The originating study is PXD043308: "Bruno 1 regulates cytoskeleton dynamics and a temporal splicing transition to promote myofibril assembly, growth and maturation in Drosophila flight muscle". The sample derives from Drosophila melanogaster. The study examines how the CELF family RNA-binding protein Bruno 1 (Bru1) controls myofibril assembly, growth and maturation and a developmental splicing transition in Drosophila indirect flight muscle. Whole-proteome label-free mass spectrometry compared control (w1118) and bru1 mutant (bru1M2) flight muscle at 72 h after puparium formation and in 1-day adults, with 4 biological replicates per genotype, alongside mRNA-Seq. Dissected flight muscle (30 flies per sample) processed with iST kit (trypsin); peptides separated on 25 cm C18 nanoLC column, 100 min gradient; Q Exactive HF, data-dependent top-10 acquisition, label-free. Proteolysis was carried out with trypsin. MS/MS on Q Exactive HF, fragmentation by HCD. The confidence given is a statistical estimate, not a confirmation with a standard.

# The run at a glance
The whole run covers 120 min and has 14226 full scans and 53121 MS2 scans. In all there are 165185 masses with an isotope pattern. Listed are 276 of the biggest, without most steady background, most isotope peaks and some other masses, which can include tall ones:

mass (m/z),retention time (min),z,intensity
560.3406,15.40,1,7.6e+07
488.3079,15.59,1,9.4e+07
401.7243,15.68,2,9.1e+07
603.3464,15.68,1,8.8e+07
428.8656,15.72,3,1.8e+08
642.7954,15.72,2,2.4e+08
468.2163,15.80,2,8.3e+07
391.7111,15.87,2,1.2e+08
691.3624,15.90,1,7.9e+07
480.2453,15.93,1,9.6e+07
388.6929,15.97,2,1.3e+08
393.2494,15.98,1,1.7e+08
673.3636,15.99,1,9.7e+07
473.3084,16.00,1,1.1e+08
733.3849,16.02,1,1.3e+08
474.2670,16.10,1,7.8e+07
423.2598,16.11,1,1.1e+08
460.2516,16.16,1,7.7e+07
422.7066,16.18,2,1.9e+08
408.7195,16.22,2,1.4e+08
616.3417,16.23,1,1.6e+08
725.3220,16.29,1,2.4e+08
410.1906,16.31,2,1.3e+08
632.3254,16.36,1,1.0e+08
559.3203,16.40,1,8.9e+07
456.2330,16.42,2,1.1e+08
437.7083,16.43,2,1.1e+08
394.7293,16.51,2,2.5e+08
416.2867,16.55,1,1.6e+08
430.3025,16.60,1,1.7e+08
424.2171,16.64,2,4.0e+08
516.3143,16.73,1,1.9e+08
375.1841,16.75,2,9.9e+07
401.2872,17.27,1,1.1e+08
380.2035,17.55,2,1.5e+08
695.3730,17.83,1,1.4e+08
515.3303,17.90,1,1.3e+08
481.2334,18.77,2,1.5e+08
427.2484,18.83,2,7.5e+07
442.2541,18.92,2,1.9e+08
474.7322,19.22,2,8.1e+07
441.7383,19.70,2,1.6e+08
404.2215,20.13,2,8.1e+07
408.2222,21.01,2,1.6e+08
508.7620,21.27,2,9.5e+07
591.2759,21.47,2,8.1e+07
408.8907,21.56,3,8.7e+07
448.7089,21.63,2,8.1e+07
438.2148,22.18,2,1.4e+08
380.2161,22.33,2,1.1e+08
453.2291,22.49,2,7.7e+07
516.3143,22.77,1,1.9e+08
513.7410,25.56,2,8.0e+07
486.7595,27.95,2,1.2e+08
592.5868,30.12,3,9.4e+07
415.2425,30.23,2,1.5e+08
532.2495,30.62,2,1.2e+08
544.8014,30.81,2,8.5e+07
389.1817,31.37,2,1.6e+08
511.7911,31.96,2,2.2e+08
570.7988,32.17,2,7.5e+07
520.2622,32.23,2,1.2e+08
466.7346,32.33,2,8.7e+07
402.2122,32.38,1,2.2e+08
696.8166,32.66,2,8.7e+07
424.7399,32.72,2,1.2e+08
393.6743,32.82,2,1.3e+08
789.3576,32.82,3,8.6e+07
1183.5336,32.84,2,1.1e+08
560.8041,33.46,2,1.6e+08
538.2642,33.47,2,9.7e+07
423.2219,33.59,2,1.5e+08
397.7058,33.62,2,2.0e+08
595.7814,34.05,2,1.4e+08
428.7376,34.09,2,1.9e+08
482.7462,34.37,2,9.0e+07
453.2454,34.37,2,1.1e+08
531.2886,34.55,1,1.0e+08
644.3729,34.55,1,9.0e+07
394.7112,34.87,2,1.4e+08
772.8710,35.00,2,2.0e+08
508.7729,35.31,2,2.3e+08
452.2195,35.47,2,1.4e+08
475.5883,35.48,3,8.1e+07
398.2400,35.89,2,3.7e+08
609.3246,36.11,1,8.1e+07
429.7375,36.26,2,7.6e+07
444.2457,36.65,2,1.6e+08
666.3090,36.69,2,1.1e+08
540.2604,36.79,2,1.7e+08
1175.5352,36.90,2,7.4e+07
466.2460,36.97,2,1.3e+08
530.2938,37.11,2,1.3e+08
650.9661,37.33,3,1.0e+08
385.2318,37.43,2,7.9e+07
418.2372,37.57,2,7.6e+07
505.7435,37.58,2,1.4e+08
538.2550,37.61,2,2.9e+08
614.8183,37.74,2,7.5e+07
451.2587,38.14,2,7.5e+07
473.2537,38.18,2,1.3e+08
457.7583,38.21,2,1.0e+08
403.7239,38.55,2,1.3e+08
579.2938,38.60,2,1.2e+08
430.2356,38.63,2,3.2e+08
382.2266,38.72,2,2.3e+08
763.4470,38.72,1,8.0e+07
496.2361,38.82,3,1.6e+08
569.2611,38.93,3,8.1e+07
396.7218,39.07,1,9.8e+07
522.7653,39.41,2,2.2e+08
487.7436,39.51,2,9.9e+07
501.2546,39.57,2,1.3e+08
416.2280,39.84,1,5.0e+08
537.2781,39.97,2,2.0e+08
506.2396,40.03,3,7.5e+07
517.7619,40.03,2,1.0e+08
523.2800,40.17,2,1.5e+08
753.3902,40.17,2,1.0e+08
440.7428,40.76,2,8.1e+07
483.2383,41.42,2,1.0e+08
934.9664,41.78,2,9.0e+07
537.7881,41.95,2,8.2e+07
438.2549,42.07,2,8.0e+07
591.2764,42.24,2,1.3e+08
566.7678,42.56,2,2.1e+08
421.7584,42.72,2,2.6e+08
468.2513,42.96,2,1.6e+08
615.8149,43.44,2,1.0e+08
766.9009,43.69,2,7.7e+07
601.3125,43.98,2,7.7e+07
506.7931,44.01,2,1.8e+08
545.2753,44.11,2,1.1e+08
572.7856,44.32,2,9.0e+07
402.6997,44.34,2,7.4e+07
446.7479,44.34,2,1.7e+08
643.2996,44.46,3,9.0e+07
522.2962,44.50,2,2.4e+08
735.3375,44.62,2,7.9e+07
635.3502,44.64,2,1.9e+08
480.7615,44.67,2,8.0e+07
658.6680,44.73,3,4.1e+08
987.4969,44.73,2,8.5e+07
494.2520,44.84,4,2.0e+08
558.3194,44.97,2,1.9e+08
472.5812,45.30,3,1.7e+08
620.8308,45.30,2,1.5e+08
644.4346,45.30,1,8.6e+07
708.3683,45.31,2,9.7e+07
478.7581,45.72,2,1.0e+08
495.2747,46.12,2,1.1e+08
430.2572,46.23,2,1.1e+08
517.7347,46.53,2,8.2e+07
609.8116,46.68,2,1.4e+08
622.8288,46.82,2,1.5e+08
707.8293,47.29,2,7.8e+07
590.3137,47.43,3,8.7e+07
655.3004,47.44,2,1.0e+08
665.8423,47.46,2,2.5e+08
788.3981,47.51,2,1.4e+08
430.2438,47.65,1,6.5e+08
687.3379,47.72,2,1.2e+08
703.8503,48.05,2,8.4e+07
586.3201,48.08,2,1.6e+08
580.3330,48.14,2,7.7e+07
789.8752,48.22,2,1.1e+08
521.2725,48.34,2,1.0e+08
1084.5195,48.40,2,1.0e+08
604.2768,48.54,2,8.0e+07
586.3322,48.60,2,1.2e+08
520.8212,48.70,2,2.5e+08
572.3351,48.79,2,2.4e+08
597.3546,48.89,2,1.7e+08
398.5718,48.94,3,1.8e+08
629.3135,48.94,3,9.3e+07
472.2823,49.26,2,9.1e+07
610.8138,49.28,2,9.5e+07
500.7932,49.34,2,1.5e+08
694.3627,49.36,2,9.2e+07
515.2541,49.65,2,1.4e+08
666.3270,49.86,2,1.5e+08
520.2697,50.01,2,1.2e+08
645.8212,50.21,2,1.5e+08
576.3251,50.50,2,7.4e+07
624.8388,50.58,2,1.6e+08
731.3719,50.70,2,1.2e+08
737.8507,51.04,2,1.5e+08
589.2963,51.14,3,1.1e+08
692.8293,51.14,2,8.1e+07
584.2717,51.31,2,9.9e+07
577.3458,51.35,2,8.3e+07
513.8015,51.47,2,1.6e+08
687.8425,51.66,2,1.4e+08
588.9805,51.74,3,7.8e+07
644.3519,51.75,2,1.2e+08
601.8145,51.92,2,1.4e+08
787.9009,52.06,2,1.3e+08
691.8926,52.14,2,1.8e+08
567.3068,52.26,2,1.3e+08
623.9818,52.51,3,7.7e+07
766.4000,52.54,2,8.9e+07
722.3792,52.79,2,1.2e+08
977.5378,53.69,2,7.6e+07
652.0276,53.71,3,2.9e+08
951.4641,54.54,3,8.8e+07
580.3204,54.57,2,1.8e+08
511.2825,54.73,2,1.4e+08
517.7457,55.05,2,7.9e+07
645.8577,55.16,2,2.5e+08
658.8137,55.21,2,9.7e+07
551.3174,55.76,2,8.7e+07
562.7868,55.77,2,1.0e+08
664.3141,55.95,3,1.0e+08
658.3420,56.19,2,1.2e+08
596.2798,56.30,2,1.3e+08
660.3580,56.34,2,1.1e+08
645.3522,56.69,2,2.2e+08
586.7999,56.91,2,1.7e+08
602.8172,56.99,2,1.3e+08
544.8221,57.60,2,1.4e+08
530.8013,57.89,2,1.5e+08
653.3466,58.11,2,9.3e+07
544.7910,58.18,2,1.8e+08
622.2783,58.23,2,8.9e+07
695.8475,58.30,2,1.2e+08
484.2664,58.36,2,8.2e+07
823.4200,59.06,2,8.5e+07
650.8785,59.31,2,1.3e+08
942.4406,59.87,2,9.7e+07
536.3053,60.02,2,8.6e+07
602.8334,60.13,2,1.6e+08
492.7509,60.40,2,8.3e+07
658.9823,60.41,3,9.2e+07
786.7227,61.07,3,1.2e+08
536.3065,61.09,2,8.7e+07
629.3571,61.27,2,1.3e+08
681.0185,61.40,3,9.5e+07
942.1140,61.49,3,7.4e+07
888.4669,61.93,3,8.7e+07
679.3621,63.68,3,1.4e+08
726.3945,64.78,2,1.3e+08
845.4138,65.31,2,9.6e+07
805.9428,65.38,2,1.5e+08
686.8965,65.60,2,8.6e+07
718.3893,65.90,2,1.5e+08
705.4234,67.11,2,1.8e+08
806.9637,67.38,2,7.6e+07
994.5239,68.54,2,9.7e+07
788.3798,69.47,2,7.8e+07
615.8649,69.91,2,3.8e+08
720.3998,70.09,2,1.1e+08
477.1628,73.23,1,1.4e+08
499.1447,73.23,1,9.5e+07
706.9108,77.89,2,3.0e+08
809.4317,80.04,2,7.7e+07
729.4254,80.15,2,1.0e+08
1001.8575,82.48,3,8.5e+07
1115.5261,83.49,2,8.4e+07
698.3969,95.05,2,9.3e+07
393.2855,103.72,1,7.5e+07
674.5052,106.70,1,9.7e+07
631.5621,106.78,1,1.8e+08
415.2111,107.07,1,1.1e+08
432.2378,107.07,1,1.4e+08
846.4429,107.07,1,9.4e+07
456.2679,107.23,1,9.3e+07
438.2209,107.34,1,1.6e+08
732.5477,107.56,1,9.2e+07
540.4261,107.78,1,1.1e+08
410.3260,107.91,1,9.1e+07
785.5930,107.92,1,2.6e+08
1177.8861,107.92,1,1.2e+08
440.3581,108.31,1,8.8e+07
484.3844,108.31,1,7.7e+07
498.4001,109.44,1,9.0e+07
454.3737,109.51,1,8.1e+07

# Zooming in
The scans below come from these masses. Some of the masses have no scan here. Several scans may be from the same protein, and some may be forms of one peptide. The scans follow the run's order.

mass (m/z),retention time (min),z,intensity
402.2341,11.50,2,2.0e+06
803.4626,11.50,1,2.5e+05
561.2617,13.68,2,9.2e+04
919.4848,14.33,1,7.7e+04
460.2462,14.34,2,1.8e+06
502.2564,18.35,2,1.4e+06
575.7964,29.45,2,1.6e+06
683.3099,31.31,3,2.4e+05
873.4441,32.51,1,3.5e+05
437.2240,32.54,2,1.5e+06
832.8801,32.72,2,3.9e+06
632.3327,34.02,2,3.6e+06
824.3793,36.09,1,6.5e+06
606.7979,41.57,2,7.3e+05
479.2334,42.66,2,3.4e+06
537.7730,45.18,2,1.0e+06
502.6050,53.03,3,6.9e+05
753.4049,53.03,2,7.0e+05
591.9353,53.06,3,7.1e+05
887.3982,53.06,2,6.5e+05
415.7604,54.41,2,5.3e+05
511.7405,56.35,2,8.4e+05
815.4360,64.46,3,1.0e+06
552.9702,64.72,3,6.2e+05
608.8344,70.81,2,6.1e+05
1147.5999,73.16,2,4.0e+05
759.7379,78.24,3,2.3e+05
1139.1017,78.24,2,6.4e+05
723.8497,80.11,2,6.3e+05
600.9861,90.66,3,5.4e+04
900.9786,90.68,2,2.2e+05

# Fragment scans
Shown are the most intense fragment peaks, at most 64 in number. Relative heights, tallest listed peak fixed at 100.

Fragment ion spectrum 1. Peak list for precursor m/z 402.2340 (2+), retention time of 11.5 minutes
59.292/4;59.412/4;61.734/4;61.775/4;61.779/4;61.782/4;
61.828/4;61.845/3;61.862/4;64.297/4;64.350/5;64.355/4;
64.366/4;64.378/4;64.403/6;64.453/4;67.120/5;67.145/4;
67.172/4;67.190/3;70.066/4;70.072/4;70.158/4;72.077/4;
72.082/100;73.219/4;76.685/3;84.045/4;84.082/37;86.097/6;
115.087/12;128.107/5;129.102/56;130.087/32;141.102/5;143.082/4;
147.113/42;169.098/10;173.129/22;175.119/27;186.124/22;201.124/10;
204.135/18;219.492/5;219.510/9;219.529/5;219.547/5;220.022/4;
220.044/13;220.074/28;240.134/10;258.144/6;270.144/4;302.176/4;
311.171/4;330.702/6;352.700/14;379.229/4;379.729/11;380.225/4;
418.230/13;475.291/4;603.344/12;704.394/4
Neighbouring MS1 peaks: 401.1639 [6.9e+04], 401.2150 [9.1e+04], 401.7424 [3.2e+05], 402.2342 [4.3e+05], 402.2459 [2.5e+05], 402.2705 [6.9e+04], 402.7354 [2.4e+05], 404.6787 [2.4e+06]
Sequences that fit: {"VTK[Carbamidomethyl]AAEK": "90%"}
Assignments: 72.082 = imm. V, 84.045 = imm. E-18, 84.082 = imm. K-17, 129.102 = y1-18, 130.087 = y1-17, 147.113 = y1, 173.129 = a2, 201.124 = b2, 258.144 = y2-18, 302.176 = y5^2+, 352.700 = y6^2+, 418.230 = y4, 603.344 = y5, 704.394 = y6

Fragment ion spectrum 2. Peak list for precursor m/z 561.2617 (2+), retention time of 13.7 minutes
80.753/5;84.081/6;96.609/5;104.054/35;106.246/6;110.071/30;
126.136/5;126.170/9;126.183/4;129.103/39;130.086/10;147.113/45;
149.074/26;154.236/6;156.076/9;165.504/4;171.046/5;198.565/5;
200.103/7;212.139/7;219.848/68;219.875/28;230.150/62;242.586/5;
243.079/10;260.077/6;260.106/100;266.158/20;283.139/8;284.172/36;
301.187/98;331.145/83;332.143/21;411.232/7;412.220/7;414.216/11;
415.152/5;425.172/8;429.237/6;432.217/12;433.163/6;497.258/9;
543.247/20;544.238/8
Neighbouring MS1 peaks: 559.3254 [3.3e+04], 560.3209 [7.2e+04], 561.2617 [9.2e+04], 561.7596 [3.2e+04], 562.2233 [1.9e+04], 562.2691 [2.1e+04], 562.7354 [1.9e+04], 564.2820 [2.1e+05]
Sequences that fit: unassigned

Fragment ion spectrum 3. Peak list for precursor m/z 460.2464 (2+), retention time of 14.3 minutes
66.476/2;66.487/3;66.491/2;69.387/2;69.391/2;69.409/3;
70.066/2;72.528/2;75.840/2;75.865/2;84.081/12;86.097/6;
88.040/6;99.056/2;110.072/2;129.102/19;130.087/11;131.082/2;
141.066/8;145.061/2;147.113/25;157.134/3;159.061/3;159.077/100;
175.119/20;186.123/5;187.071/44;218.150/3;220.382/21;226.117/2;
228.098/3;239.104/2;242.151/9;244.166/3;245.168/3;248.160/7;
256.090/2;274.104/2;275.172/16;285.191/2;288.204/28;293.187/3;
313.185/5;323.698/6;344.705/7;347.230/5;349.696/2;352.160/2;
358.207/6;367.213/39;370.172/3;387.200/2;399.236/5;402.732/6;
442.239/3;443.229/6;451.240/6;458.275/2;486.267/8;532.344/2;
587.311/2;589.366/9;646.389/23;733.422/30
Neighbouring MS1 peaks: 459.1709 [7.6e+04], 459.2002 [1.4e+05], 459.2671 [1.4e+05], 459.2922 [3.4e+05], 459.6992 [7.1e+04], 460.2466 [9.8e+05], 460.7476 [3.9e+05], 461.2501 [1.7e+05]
Sequences that fit: {"DASGGK[Carbamidomethyl]VTK": "90%"}
Assignments: 84.081 = imm. K-17, 88.040 = a1, 129.102 = y1-18, 130.087 = y1-17, 145.061 = int SG, 147.113 = y1, 159.077 = a2, 187.071 = b2, 248.160 = y2, 256.090 = b3-18, 274.104 = b3, 285.191 = int K[Carbamidomethyl]V, 323.698 = y6^2+, 347.230 = y3, 358.207 = y7-18^2+, 367.213 = y7^2+, 387.200 = int SGGK[Carbamidomethyl], 399.236 = int GGK[Carbamidomethyl]V, 402.732 = y8^2+, 451.240 = p-18^2+, 532.344 = y4, 589.366 = y5, 646.389 = y6, 733.422 = y7

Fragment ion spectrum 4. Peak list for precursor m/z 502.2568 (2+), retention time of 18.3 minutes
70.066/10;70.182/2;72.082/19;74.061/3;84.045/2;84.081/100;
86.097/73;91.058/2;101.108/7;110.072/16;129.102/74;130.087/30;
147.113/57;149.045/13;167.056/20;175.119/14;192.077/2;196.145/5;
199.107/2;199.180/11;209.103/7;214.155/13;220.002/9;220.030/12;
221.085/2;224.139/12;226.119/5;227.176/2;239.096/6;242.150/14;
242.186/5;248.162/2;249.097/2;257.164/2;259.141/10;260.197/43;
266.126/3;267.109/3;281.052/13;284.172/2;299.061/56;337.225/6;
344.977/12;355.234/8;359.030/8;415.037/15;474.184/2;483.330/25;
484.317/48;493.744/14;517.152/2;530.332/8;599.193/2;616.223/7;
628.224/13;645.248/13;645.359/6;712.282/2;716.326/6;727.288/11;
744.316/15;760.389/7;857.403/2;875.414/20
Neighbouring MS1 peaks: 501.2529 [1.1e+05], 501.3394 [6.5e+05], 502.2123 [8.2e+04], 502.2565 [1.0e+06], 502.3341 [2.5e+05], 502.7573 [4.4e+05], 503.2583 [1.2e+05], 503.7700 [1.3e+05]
Sequences that fit: {"KDDDGNVIK": "99%"}
Assignments: 72.082 = imm. V, 84.081 = imm. K-17, 86.097 = imm. L/I, 101.108 = a1, 129.102 = y1-18, 130.087 = y1-17, 147.113 = y1, 226.119 = b2-18, 242.186 = y2-18, 260.197 = y2, 474.184 = b4, 493.744 = p-17^2+, 530.332 = y5, 628.224 = b6-17, 645.248 = b6, 645.359 = y6, 716.326 = a7, 727.288 = b7-17, 744.316 = b7, 760.389 = y7, 857.403 = b8, 875.414 = y8

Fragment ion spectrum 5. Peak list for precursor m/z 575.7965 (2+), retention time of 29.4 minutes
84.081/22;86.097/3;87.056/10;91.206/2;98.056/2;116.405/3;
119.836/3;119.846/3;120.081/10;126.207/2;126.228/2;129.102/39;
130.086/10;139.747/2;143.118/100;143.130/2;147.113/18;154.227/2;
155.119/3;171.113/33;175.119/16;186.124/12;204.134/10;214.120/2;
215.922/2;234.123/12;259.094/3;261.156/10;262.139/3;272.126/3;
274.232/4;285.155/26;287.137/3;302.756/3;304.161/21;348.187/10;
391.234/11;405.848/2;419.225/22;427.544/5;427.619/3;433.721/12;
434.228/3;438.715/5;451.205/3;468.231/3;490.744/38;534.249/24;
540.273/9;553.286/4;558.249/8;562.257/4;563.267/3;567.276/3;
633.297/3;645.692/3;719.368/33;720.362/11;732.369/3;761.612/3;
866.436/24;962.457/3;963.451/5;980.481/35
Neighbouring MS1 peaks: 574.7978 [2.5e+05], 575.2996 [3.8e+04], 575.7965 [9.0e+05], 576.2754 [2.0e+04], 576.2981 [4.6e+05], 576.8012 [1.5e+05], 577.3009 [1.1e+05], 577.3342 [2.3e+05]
Sequences that fit: {"AVNFK[Carbamidomethyl]DASGGK": "75%"}
Assignments: 84.081 = imm. K-17, 87.056 = imm. N, 120.081 = imm. F, 129.102 = y1-18, 130.086 = y1-17, 143.118 = a2, 147.113 = y1, 171.113 = b2, 186.124 = y2-18, 204.134 = y2, 214.120 = int VN, 261.156 = y3, 285.155 = b3, 348.187 = y4, 419.225 = y5, 433.721 = y8^2+, 490.744 = y9^2+, 534.249 = y6, 540.273 = y10^2+, 567.276 = p-17^2+, 719.368 = y7, 732.369 = b6, 866.436 = y8, 962.457 = y9-18, 963.451 = y9-17, 980.481 = y9

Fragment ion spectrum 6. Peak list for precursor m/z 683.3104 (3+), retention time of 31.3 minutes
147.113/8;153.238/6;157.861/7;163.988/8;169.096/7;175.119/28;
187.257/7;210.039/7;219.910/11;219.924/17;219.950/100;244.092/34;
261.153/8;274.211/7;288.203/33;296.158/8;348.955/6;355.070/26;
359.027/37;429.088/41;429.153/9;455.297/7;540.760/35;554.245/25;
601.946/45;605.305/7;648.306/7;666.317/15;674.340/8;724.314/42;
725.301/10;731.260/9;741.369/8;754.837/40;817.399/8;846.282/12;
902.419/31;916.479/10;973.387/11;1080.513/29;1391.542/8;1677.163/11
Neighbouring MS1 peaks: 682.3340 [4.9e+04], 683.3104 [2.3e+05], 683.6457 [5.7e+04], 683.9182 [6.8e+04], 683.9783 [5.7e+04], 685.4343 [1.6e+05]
Sequences that fit: {"DQPPTPSEDPNQHSQQGGK via the M+1 peak": "90%"}
Assignments: 147.113 = y1, 244.092 = b2, 261.153 = y3, 296.158 = int PPT, 540.760 = y10^2+, 601.946 = y17^3+, 741.369 = y7, 754.837 = y14^2+, 902.419 = y17^2+, 1080.513 = y10

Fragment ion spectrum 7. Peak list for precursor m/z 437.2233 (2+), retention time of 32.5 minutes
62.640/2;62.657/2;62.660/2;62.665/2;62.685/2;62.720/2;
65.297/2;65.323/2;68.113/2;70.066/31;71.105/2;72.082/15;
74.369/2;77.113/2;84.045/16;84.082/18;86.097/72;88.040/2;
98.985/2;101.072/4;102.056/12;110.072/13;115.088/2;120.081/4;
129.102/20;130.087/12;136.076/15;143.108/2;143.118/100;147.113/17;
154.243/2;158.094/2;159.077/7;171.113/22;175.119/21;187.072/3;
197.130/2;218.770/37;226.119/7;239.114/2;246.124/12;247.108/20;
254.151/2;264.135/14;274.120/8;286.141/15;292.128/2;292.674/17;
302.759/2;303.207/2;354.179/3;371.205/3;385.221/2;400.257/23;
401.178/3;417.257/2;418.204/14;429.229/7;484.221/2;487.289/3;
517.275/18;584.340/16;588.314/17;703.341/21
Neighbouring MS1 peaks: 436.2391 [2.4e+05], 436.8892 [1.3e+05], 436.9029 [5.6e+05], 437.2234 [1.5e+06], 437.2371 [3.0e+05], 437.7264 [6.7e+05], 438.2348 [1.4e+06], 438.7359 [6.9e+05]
Sequences that fit: {"GLDAVNER": "98%"}
Assignments: 72.082 = imm. V, 84.045 = imm. E-18, 86.097 = imm. L/I, 88.040 = imm. D, 102.056 = imm. E, 143.118 = a2, 158.094 = y1-17, 159.077 = int DA-28, 171.113 = b2, 175.119 = y1, 187.072 = int DA, 286.141 = b3, 401.178 = y3-17, 418.204 = y3, 517.275 = y4, 588.314 = y5, 703.341 = y6

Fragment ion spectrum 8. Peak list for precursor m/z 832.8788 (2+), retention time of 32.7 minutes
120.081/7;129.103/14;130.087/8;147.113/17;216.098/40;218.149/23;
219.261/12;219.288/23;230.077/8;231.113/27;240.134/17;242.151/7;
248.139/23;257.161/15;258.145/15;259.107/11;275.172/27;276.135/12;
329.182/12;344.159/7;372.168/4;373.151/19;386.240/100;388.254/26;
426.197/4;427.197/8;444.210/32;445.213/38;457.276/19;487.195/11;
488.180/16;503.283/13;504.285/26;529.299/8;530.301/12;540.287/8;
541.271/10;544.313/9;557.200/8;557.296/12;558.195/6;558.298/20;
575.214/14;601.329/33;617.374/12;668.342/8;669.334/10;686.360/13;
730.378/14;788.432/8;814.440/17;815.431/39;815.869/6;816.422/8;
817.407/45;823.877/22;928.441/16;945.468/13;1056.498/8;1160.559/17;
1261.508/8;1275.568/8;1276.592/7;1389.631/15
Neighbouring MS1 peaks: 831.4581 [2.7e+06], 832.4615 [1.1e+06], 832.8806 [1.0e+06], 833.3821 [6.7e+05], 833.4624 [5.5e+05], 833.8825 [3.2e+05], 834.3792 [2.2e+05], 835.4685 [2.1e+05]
Sequences that fit: {"QFNDSQQSEGSAPAAK": "99%"}
Assignments: 120.081 = imm. F, 129.103 = y1-18, 130.087 = y1-17, 147.113 = y1, 216.098 = int SQ, 218.149 = y2, 230.077 = int ND, 240.134 = int APA, 248.139 = a2, 259.107 = b2-17, 276.135 = b2, 344.159 = int SQQ, 372.168 = b3-18, 373.151 = b3-17, 386.240 = y4, 457.276 = y5, 487.195 = b4-18, 488.180 = b4-17, 544.313 = y6, 575.214 = b5-17, 601.329 = y7, 730.378 = y8, 817.407 = y9, 823.877 = p-18^2+, 928.441 = y10-17, 945.468 = y10, 1056.498 = y11-17, 1160.559 = y12, 1261.508 = b12-18, 1275.568 = y13, 1389.631 = y14

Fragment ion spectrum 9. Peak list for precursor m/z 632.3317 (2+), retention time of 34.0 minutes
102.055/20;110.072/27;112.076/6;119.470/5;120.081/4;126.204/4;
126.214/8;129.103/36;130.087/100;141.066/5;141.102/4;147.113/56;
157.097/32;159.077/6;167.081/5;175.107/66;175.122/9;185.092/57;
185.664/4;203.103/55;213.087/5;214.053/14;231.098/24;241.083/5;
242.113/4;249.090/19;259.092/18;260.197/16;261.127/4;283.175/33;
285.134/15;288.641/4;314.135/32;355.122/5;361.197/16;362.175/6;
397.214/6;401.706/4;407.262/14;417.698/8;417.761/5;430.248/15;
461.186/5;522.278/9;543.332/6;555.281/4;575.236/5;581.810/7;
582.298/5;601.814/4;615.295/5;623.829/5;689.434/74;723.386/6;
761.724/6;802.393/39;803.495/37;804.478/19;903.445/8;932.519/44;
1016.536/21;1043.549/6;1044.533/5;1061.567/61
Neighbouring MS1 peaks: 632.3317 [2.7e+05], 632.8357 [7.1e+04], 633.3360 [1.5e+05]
Sequences that fit: {"TTEENPK[Carbamidomethyl]FIK": "75%"}
Assignments: 102.055 = imm. E, 120.081 = imm. F, 129.103 = y1-18, 130.087 = y1-17, 147.113 = y1, 175.107 = a2, 185.092 = b2-18, 203.103 = b2, 213.087 = int TE-18, 231.098 = int TE, 241.083 = int EE-18, 259.092 = int EE, 260.197 = y2, 283.175 = int PK[Carbamidomethyl], 314.135 = b3-18, 407.262 = y3, 430.248 = int PK[Carbamidomethyl]F, 461.186 = b4, 522.278 = y8-18^2+, 543.332 = int PK[Carbamidomethyl]FI, 575.236 = b5, 581.810 = y9^2+, 689.434 = y5, 932.519 = y7, 1043.549 = y8-18, 1044.533 = y8-17, 1061.567 = y8

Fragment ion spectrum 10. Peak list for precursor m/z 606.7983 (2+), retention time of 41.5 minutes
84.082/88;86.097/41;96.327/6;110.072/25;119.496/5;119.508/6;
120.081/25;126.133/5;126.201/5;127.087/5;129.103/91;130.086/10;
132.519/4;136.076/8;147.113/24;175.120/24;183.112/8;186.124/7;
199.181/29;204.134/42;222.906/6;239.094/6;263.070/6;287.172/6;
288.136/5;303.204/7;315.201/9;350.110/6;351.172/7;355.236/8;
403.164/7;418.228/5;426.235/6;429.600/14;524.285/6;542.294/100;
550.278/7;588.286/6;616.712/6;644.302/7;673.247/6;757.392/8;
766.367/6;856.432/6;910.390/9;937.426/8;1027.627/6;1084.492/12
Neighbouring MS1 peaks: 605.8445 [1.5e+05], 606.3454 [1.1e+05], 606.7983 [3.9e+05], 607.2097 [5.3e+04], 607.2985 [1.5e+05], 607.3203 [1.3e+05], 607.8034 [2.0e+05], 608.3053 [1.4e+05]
Sequences that fit: {"KFEEFNDVGK": "99%"}
Assignments: 84.082 = imm. K-17, 120.081 = imm. F, 129.103 = y1-18, 130.086 = y1-17, 147.113 = y1, 186.124 = y2-18, 204.134 = y2, 303.204 = y3, 418.228 = y4, 910.390 = b7, 937.426 = y8, 1084.492 = y9

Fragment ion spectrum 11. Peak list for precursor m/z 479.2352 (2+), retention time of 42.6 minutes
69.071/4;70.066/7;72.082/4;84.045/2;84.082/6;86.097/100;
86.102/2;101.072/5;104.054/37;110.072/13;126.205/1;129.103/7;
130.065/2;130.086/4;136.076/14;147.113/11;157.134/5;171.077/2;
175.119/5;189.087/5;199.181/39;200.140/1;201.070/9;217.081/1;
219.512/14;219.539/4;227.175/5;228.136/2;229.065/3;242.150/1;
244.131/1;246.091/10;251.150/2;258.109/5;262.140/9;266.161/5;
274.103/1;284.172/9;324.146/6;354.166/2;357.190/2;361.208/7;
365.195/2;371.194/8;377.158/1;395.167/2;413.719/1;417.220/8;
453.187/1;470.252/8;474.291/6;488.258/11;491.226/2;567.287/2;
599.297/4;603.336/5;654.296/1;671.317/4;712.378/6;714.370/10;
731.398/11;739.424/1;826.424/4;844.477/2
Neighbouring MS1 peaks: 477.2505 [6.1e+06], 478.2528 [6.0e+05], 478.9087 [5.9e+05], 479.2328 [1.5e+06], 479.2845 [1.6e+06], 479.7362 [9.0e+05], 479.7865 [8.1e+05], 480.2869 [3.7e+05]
Sequences that fit: {"MNLEWHK": "99%"}
Assignments: 84.045 = imm. E-18, 84.082 = imm. K-17, 86.097 = imm. L/I, 104.054 = imm. M, 110.072 = imm. H, 129.103 = y1-18, 130.086 = y1-17, 147.113 = y1, 200.140 = int NL-28, 228.136 = int NL, 229.065 = b2-17, 246.091 = b2, 266.161 = y2-18, 284.172 = y2, 324.146 = int WH, 413.719 = y6^2+, 453.187 = int EWH, 470.252 = y3, 599.297 = y4, 712.378 = y5, 826.424 = y6
Likely interfering peptide: QEHIYYIAGANR/3 at m/z 478.91, with 175.119 = y1, 258.109 = b2, 395.167 = b3, 417.220 = y4, 488.258 = y5, 671.317 = b5

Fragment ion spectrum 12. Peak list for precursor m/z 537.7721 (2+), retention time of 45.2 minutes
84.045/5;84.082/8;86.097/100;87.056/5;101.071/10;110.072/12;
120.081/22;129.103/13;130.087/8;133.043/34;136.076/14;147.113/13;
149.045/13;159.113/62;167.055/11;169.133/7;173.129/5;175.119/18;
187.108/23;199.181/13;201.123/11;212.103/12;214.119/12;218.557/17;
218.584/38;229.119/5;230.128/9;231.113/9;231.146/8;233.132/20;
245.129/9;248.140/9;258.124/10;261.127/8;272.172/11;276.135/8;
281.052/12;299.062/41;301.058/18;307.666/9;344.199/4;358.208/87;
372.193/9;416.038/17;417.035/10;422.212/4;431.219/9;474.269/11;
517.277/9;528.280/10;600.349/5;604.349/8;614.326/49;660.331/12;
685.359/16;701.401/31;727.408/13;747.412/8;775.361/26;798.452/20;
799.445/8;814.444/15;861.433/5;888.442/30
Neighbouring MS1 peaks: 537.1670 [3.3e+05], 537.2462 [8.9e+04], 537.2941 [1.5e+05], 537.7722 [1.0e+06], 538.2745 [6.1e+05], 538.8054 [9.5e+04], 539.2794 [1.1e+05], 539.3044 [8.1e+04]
Sequences that fit: {"GGVC[Carbamidomethyl]PFVPGGK": "99%"}
Assignments: 84.082 = imm. K-17, 87.056 = a2, 120.081 = imm. F, 129.103 = y1-18, 130.087 = y1-17, 133.043 = imm. C(cam), 147.113 = y1, 187.108 = y2-17, 212.103 = int PGG, 214.119 = b3, 344.199 = int PFV, 358.208 = y4, 431.219 = y8^2+, 604.349 = y6, 701.401 = y7, 861.433 = y8

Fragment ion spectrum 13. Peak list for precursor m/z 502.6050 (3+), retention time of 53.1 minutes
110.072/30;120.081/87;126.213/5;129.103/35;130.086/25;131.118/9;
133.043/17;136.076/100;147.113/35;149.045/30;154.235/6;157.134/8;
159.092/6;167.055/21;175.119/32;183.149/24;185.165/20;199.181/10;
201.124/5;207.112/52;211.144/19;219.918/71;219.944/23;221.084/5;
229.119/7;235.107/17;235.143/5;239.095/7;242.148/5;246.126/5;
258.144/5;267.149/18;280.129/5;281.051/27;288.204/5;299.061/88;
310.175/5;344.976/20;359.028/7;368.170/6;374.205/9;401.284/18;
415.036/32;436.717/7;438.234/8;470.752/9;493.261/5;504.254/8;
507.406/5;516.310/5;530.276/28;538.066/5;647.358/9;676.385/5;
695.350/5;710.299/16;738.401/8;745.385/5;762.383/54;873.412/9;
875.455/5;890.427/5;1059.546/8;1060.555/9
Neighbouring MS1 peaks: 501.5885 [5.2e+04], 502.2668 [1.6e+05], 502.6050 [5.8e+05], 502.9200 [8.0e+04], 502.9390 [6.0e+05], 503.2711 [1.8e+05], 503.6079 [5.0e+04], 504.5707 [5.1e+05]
Sequences that fit: {"AYVIPSHVESLYK": "99%"}
Assignments: 110.072 = imm. H, 129.103 = y1-18, 130.086 = y1-17, 136.076 = imm. Y, 147.113 = y1, 207.112 = a2, 235.107 = b2, 310.175 = y2, 438.234 = y7^2+, 493.261 = y4-17, 530.276 = y9^2+, 738.401 = y6, 875.455 = y7, 1059.546 = y9, 1060.555 = y9 13C

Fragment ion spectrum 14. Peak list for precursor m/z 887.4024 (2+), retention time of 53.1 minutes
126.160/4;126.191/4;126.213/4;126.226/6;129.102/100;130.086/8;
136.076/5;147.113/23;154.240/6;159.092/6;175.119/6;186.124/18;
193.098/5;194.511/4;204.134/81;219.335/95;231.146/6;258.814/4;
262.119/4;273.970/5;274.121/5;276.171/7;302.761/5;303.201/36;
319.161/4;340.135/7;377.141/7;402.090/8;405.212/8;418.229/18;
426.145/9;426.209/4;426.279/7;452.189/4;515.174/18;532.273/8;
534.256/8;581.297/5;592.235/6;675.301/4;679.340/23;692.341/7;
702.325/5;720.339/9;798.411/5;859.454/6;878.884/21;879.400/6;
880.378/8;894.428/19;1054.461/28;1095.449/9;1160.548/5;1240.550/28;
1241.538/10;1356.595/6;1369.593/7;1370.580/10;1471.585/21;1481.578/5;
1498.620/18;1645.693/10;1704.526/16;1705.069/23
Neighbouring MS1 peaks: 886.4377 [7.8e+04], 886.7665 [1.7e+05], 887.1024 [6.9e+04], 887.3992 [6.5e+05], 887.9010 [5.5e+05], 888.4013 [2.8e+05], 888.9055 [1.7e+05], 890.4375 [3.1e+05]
Sequences that fit: {"KFEEWC[Carbamidomethyl]SQFNDVGK": "99%"}
Assignments: 129.102 = y1-18, 130.086 = y1-17, 147.113 = y1, 159.092 = imm. W, 186.124 = y2-18, 204.134 = y2, 262.119 = int FN, 276.171 = b2, 303.201 = y3, 405.212 = b3, 418.229 = y4, 532.273 = y5, 534.256 = b4, 592.235 = int FEEW, 679.340 = y6, 692.341 = a5, 702.325 = b5-18, 720.339 = b5, 878.884 = p-17^2+, 880.378 = b6, 894.428 = y8, 1054.461 = y9, 1095.449 = b8, 1240.550 = y10, 1369.593 = y11, 1471.585 = b11, 1481.578 = y12-17, 1498.620 = y12, 1645.693 = y13

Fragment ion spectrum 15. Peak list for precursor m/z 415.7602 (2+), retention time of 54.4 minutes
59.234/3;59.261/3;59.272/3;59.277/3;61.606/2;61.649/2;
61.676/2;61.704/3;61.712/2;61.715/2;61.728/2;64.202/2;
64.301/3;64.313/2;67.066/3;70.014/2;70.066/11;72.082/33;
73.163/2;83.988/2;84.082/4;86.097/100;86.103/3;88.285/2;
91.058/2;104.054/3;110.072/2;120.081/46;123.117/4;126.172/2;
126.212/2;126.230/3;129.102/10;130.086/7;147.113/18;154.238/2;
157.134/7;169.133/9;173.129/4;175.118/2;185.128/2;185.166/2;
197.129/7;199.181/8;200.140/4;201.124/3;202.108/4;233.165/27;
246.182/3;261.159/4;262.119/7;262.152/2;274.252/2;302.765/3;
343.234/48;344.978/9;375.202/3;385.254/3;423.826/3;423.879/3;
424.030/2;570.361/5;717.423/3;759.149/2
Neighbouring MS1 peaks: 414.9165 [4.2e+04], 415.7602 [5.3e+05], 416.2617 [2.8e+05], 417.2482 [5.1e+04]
Sequences that fit: {"LFNIPVK": "99%"}
Assignments: 70.066 = imm. P, 72.082 = imm. V, 84.082 = imm. K-17, 86.097 = imm. L/I, 120.081 = imm. F, 129.102 = y1-18, 130.086 = y1-17, 147.113 = y1, 169.133 = int PV-28, 197.129 = int PV, 233.165 = a2, 246.182 = y2, 261.159 = b2, 262.119 = int FN, 343.234 = y3, 375.202 = b3, 570.361 = y5, 717.423 = y6

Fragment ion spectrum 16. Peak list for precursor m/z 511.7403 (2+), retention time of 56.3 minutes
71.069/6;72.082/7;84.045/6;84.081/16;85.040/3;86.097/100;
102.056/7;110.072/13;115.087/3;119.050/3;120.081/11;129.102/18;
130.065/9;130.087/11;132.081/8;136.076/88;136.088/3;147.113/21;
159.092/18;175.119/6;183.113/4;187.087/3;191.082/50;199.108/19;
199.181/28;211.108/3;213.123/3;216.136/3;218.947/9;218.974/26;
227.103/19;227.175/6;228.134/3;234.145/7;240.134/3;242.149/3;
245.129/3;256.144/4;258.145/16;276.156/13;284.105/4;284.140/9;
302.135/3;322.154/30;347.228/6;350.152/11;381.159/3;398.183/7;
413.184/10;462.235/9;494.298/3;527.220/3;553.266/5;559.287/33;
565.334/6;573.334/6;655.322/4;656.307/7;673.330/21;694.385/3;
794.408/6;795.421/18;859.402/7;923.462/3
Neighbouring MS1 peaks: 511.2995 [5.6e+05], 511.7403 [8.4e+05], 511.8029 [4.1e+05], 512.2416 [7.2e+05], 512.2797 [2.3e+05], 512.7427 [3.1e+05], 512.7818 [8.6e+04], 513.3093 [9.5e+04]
Sequences that fit: {"YWNPWEK": "99%"}
Assignments: 84.045 = imm. E-18, 84.081 = imm. K-17, 102.056 = imm. E, 129.102 = y1-18, 130.087 = y1-17, 136.076 = imm. Y, 147.113 = y1, 159.092 = imm. W, 258.145 = y2-18, 276.156 = y2, 322.154 = a2, 350.152 = b2, 398.183 = int WNP, 413.184 = int PWE, 462.235 = y3, 559.287 = y4, 655.322 = y5-18, 656.307 = y5-17, 673.330 = y5, 859.402 = y6

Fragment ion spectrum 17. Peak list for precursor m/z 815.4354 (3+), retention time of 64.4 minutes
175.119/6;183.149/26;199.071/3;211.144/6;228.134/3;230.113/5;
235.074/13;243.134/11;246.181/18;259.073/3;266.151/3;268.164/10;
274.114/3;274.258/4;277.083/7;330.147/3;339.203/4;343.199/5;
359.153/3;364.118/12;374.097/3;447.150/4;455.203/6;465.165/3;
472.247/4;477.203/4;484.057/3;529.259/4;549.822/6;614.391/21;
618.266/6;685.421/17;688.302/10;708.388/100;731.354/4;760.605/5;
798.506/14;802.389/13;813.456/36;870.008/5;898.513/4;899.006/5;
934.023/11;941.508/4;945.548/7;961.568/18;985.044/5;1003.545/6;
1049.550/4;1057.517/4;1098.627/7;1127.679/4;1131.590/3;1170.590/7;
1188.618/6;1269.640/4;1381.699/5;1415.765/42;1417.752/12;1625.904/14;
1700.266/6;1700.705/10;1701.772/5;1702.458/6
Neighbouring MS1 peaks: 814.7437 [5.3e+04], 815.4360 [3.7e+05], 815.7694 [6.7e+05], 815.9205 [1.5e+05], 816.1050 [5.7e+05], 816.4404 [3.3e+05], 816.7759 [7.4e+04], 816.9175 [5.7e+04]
Sequences that fit: {"ISM[Oxidation]ETAGLPIPGYHYIAPSAIVK": "99%"}
Assignments: 183.149 = int LP-28, 211.144 = int LP, 230.113 = int TAG, 235.074 = int SM[Oxidation], 246.181 = y2, 259.073 = int M[Oxidation]E-18, 268.164 = int GLP, 277.083 = int M[Oxidation]E, 330.147 = b3-18, 339.203 = int AGLP, 343.199 = int TAGL, 364.118 = int SM[Oxidation]E, 455.203 = int PGYH, 465.165 = int SM[Oxidation]ET, 477.203 = b4, 549.822 = y10^2+, 614.391 = y6, 618.266 = int PGYHY, 685.421 = y7, 688.302 = b7-18, 708.388 = y13^2+, 731.354 = int PGYHYI, 798.506 = y8, 813.456 = y15^2+, 870.008 = y16^2+, 898.513 = y17^2+, 934.023 = y18^2+, 961.568 = y9, 1098.627 = y10, 1415.765 = y13, 1625.904 = y15

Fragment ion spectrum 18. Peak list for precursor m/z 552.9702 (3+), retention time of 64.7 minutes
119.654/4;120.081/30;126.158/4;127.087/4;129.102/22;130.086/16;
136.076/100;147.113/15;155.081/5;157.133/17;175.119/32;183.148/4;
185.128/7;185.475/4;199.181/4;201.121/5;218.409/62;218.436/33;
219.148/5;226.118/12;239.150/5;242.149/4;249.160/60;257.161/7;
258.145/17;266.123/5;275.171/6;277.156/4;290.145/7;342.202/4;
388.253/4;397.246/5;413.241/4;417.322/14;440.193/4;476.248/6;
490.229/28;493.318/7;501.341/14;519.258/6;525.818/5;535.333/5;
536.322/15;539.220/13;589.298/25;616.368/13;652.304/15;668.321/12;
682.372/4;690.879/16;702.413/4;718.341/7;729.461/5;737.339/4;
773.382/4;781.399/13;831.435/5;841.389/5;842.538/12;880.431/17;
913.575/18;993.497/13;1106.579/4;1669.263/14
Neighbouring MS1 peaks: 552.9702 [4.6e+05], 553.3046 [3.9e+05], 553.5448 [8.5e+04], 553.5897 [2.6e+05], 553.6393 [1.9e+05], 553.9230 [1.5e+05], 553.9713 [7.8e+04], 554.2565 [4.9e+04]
Sequences that fit: {"LYSADGHALIDLLQK": "99%"}
Assignments: 129.102 = y1-18, 130.086 = y1-17, 136.076 = imm. Y, 147.113 = y1, 249.160 = a2, 257.161 = y2-18, 258.145 = y2-17, 266.123 = int GHA, 275.171 = y2, 277.156 = b2, 342.202 = int LID, 388.253 = y3, 413.241 = int ALID, 501.341 = y4, 525.818 = y9^2+, 616.368 = y5, 682.372 = y13-17^2+, 690.879 = y13^2+, 729.461 = y6, 842.538 = y7, 913.575 = y8

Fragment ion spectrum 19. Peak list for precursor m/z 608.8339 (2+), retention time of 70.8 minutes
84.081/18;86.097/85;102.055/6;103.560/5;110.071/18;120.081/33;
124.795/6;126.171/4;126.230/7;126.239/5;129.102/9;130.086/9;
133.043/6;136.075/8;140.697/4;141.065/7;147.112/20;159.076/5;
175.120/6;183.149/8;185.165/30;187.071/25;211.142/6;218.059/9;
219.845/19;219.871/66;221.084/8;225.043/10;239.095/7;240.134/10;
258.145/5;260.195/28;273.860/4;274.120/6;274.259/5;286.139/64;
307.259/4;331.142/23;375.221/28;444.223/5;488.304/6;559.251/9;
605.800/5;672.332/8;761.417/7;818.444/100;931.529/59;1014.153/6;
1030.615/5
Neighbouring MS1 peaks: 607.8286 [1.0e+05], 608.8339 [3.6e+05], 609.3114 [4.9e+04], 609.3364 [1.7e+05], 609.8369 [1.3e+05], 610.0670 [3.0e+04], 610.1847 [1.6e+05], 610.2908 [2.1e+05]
Sequences that fit: {"ADVIGC[Carbamidomethyl]LLDLK": "99%"}
Assignments: 84.081 = imm. K-17, 86.097 = imm. L/I, 129.102 = y1-18, 130.086 = y1-17, 133.043 = imm. C(cam), 147.112 = y1, 159.076 = a2, 187.071 = b2, 218.059 = int GC[Carbamidomethyl], 258.145 = a3, 260.195 = y2, 274.120 = int C[Carbamidomethyl]L, 286.139 = b3, 331.142 = int IGC[Carbamidomethyl], 375.221 = y3, 444.223 = int IGC[Carbamidomethyl]L, 488.304 = y4, 761.417 = y6, 818.444 = y7, 931.529 = y8, 1030.615 = y9

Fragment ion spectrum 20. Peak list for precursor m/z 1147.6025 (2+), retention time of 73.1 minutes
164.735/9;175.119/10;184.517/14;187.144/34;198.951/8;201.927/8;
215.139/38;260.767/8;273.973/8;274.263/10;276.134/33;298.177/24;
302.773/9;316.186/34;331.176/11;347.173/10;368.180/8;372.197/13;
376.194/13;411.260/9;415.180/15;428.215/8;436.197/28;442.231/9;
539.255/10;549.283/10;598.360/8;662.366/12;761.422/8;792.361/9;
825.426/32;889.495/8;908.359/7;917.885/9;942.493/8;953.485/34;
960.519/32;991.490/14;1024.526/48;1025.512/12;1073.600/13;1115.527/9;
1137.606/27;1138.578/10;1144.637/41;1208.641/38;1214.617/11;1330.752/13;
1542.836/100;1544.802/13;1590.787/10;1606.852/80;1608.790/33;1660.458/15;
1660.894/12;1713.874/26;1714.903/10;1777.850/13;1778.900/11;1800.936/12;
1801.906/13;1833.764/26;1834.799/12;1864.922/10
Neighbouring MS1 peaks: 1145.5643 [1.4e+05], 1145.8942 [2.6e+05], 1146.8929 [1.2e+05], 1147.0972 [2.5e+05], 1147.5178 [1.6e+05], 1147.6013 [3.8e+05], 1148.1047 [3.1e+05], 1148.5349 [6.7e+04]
Sequences that fit: {"TITISGNPDSVALAQYLINM[Oxidation]R via the M+1 peak": "99%"}
Assignments: 175.119 = y1, 187.144 = a2, 215.139 = b2, 298.177 = b3-18, 316.186 = b3, 372.197 = y3-64, 411.260 = b4-18, 436.197 = y3, 549.283 = y4, 662.366 = y5, 825.426 = y6, 953.485 = y7, 960.519 = y8-64, 1024.526 = y8, 1137.606 = y9, 1138.578 = p-17^2+, 1208.641 = y10, 1330.752 = y12-64, 1542.836 = y14-64, 1864.922 = y17

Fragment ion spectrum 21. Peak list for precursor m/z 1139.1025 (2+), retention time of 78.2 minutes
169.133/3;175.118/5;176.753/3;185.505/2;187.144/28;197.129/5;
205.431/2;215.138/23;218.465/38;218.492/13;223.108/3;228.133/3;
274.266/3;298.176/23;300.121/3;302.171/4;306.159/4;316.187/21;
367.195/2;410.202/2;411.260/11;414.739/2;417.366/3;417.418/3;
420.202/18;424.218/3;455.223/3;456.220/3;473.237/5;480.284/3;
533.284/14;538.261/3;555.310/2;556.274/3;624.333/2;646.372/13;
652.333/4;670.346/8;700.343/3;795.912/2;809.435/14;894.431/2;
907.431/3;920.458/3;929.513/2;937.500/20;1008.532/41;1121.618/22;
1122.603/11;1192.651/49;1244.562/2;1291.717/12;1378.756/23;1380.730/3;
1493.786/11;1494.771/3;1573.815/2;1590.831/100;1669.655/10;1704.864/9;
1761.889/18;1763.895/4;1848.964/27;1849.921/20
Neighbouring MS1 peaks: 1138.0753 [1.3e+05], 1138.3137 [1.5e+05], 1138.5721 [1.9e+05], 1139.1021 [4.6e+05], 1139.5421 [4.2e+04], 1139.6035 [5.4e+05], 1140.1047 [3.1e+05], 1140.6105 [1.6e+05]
Sequences that fit: {"TITISGNPDSVALAQYLINMR": "99%"}
Assignments: 175.118 = y1, 187.144 = a2, 197.129 = b2-18, 215.138 = b2, 228.133 = int IN, 298.176 = b3-18, 300.121 = int PDS, 302.171 = int TIS, 306.159 = y2, 316.187 = b3, 411.260 = b4-18, 420.202 = y3, 533.284 = y4, 555.310 = b6-18, 646.372 = y5, 670.346 = b7-17, 795.912 = y14^2+, 809.435 = y6, 920.458 = y7-17, 937.500 = y7, 1008.532 = y8, 1121.618 = y9, 1192.651 = y10, 1291.717 = y11, 1378.756 = y12, 1493.786 = y13, 1573.815 = y14-17, 1590.831 = y14, 1704.864 = y15, 1761.889 = y16, 1848.964 = y17

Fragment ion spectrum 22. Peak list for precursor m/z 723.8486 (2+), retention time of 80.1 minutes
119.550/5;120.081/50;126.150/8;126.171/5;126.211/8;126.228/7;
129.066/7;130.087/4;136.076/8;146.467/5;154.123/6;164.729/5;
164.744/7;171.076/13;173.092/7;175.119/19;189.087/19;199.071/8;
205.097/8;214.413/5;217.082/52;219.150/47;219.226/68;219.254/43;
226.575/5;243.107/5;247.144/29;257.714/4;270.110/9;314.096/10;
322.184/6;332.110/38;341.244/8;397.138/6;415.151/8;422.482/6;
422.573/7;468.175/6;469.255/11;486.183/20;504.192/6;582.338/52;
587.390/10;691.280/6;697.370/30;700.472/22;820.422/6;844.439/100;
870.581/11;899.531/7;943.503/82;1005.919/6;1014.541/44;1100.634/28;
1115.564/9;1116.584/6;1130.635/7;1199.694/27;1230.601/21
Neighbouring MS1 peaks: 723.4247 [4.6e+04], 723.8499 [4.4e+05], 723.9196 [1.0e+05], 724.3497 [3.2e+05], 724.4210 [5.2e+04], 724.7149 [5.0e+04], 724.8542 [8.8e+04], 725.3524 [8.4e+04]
Sequences that fit: {"TDDTAVFDLFFR": "99%"}
Assignments: 120.081 = imm. F, 173.092 = int TA, 175.119 = y1, 189.087 = a2, 199.071 = b2-18, 217.082 = b2, 219.150 = int VF-28, 247.144 = int VF, 314.096 = b3-18, 322.184 = y2, 332.110 = b3, 415.151 = b4-18, 469.255 = y3, 486.183 = b5-18, 504.192 = b5, 582.338 = y4, 697.370 = y5, 844.439 = y6, 943.503 = y7, 1014.541 = y8, 1230.601 = y10

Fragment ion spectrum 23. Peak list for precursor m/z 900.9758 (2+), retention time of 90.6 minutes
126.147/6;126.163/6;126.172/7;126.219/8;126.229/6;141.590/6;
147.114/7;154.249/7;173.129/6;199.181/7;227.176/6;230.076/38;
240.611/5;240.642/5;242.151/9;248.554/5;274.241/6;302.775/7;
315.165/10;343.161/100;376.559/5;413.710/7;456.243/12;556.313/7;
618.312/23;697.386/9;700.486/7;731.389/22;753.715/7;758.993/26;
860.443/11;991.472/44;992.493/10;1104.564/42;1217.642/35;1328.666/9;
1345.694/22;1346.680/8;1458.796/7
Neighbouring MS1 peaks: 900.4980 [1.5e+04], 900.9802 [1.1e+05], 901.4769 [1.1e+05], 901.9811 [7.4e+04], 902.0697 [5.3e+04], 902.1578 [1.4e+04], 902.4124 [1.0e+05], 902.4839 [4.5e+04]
Sequences that fit: {"NDLIQLLMELGEEGVK": "99%"}
Assignments: 147.114 = y1, 199.181 = int LI-28, 227.176 = int LI, 230.076 = b2, 242.151 = int IQ, 315.165 = a3, 343.161 = b3, 456.243 = b4, 618.312 = y6, 697.386 = b6, 731.389 = y7, 860.443 = y8, 991.472 = y9, 1104.564 = y10, 1217.642 = y11, 1328.666 = y12-17, 1345.694 = y12, 1458.796 = y13

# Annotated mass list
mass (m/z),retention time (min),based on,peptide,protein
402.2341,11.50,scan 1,VTK[Carbamidomethyl]AAEK,eEF1alpha1 (or a close relative)
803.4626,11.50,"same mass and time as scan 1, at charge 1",VTK[Carbamidomethyl]AAEK,eEF1alpha1 (or a close relative)
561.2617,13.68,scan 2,unassigned,-
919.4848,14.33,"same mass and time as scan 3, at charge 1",DASGGK[Carbamidomethyl]VTK,eEF1alpha1
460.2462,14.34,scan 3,DASGGK[Carbamidomethyl]VTK,eEF1alpha1
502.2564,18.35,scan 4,KDDDGNVIK,CG18508
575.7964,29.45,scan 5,AVNFK[Carbamidomethyl]DASGGK (uncertain),"eEF1alpha1, if the peptide is right"
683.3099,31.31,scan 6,DQPPTPSEDPNQHSQQGGK via the M+1 peak,Pp2B-14D
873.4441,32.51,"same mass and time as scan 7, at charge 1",GLDAVNER,Pp2B-14D (or a close relative)
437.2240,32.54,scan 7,GLDAVNER,Pp2B-14D (or a close relative)
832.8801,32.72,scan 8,QFNDSQQSEGSAPAAK,CG9231
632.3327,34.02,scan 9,TTEENPK[Carbamidomethyl]FIK (uncertain),"eEF1alpha1, if the peptide is right"
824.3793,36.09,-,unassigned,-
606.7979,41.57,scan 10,KFEEFNDVGK,a variant or close relative of mub
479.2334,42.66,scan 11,MNLEWHK,CG9231
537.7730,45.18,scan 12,GGVC[Carbamidomethyl]PFVPGGK,CG18508
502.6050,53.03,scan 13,AYVIPSHVESLYK,Naprt
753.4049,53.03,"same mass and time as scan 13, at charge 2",AYVIPSHVESLYK,Naprt
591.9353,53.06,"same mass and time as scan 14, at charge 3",KFEEWC[Carbamidomethyl]SQFNDVGK,mub
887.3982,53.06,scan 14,KFEEWC[Carbamidomethyl]SQFNDVGK,mub
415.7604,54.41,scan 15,LFNIPVK,Naprt
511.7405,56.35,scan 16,YWNPWEK,CG18508
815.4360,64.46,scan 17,ISM[Oxidation]ETAGLPIPGYHYIAPSAIVK,mub
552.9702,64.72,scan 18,LYSADGHALIDLLQK,Naprt
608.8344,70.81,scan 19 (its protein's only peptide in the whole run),ADVIGC[Carbamidomethyl]LLDLK,Ddx1 (rests on one peptide)
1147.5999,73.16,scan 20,TITISGNPDSVALAQYLINM[Oxidation]R via the M+1 peak,mub
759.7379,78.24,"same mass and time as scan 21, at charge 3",TITISGNPDSVALAQYLINMR,mub
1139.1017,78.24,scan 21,TITISGNPDSVALAQYLINMR,mub
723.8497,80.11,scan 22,TDDTAVFDLFFR,Naprt
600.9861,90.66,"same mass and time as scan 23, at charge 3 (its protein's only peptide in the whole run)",NDLIQLLMELGEEGVK,Cyp6a13 (rests on one peptide)
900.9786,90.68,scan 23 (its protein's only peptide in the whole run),NDLIQLLMELGEEGVK,Cyp6a13 (rests on one peptide)

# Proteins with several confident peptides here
- Scans 1 and 3: 2 peptides of Elongation factor 1-alpha 1 (eEF1alpha1, P08736). These scans cover residues 445-457 of its 463 residues. 1 of the peptides could also come from a close relative. Scans 5 and 9 may belong here too.
- Scans 4, 12 and 16: 3 peptides of UPF0729 protein CG18508 (CG18508, O97172). These scans cover residues 27-42 and 53-63 of its 99 residues.
- Scans 6 and 7: 2 peptides of Serine/threonine-protein phosphatase 2B catalytic subunit 2 (Pp2B-14D, Q27889). These scans cover residues 533-540 and 546-564 of its 570 residues. 1 of the peptides could also come from a close relative.
- Scans 8 and 11: 2 peptides of UPF0389 protein CG9231 (CG9231, Q9VW12). These scans cover residues 103-125 of its 125 residues.
- Scans 10, 14, 17, 20 and 21: 4 peptides of Mushroom-body expressed, isoform H (mub, M9NGB9) or of its close relatives.
- Scans 13, 15, 18 and 22: 4 peptides of Nicotinate phosphoribosyltransferase (Naprt, Q9VQX4). These scans cover residues 47-58, 214-220, 437-451 and 475-487 of its 555 residues.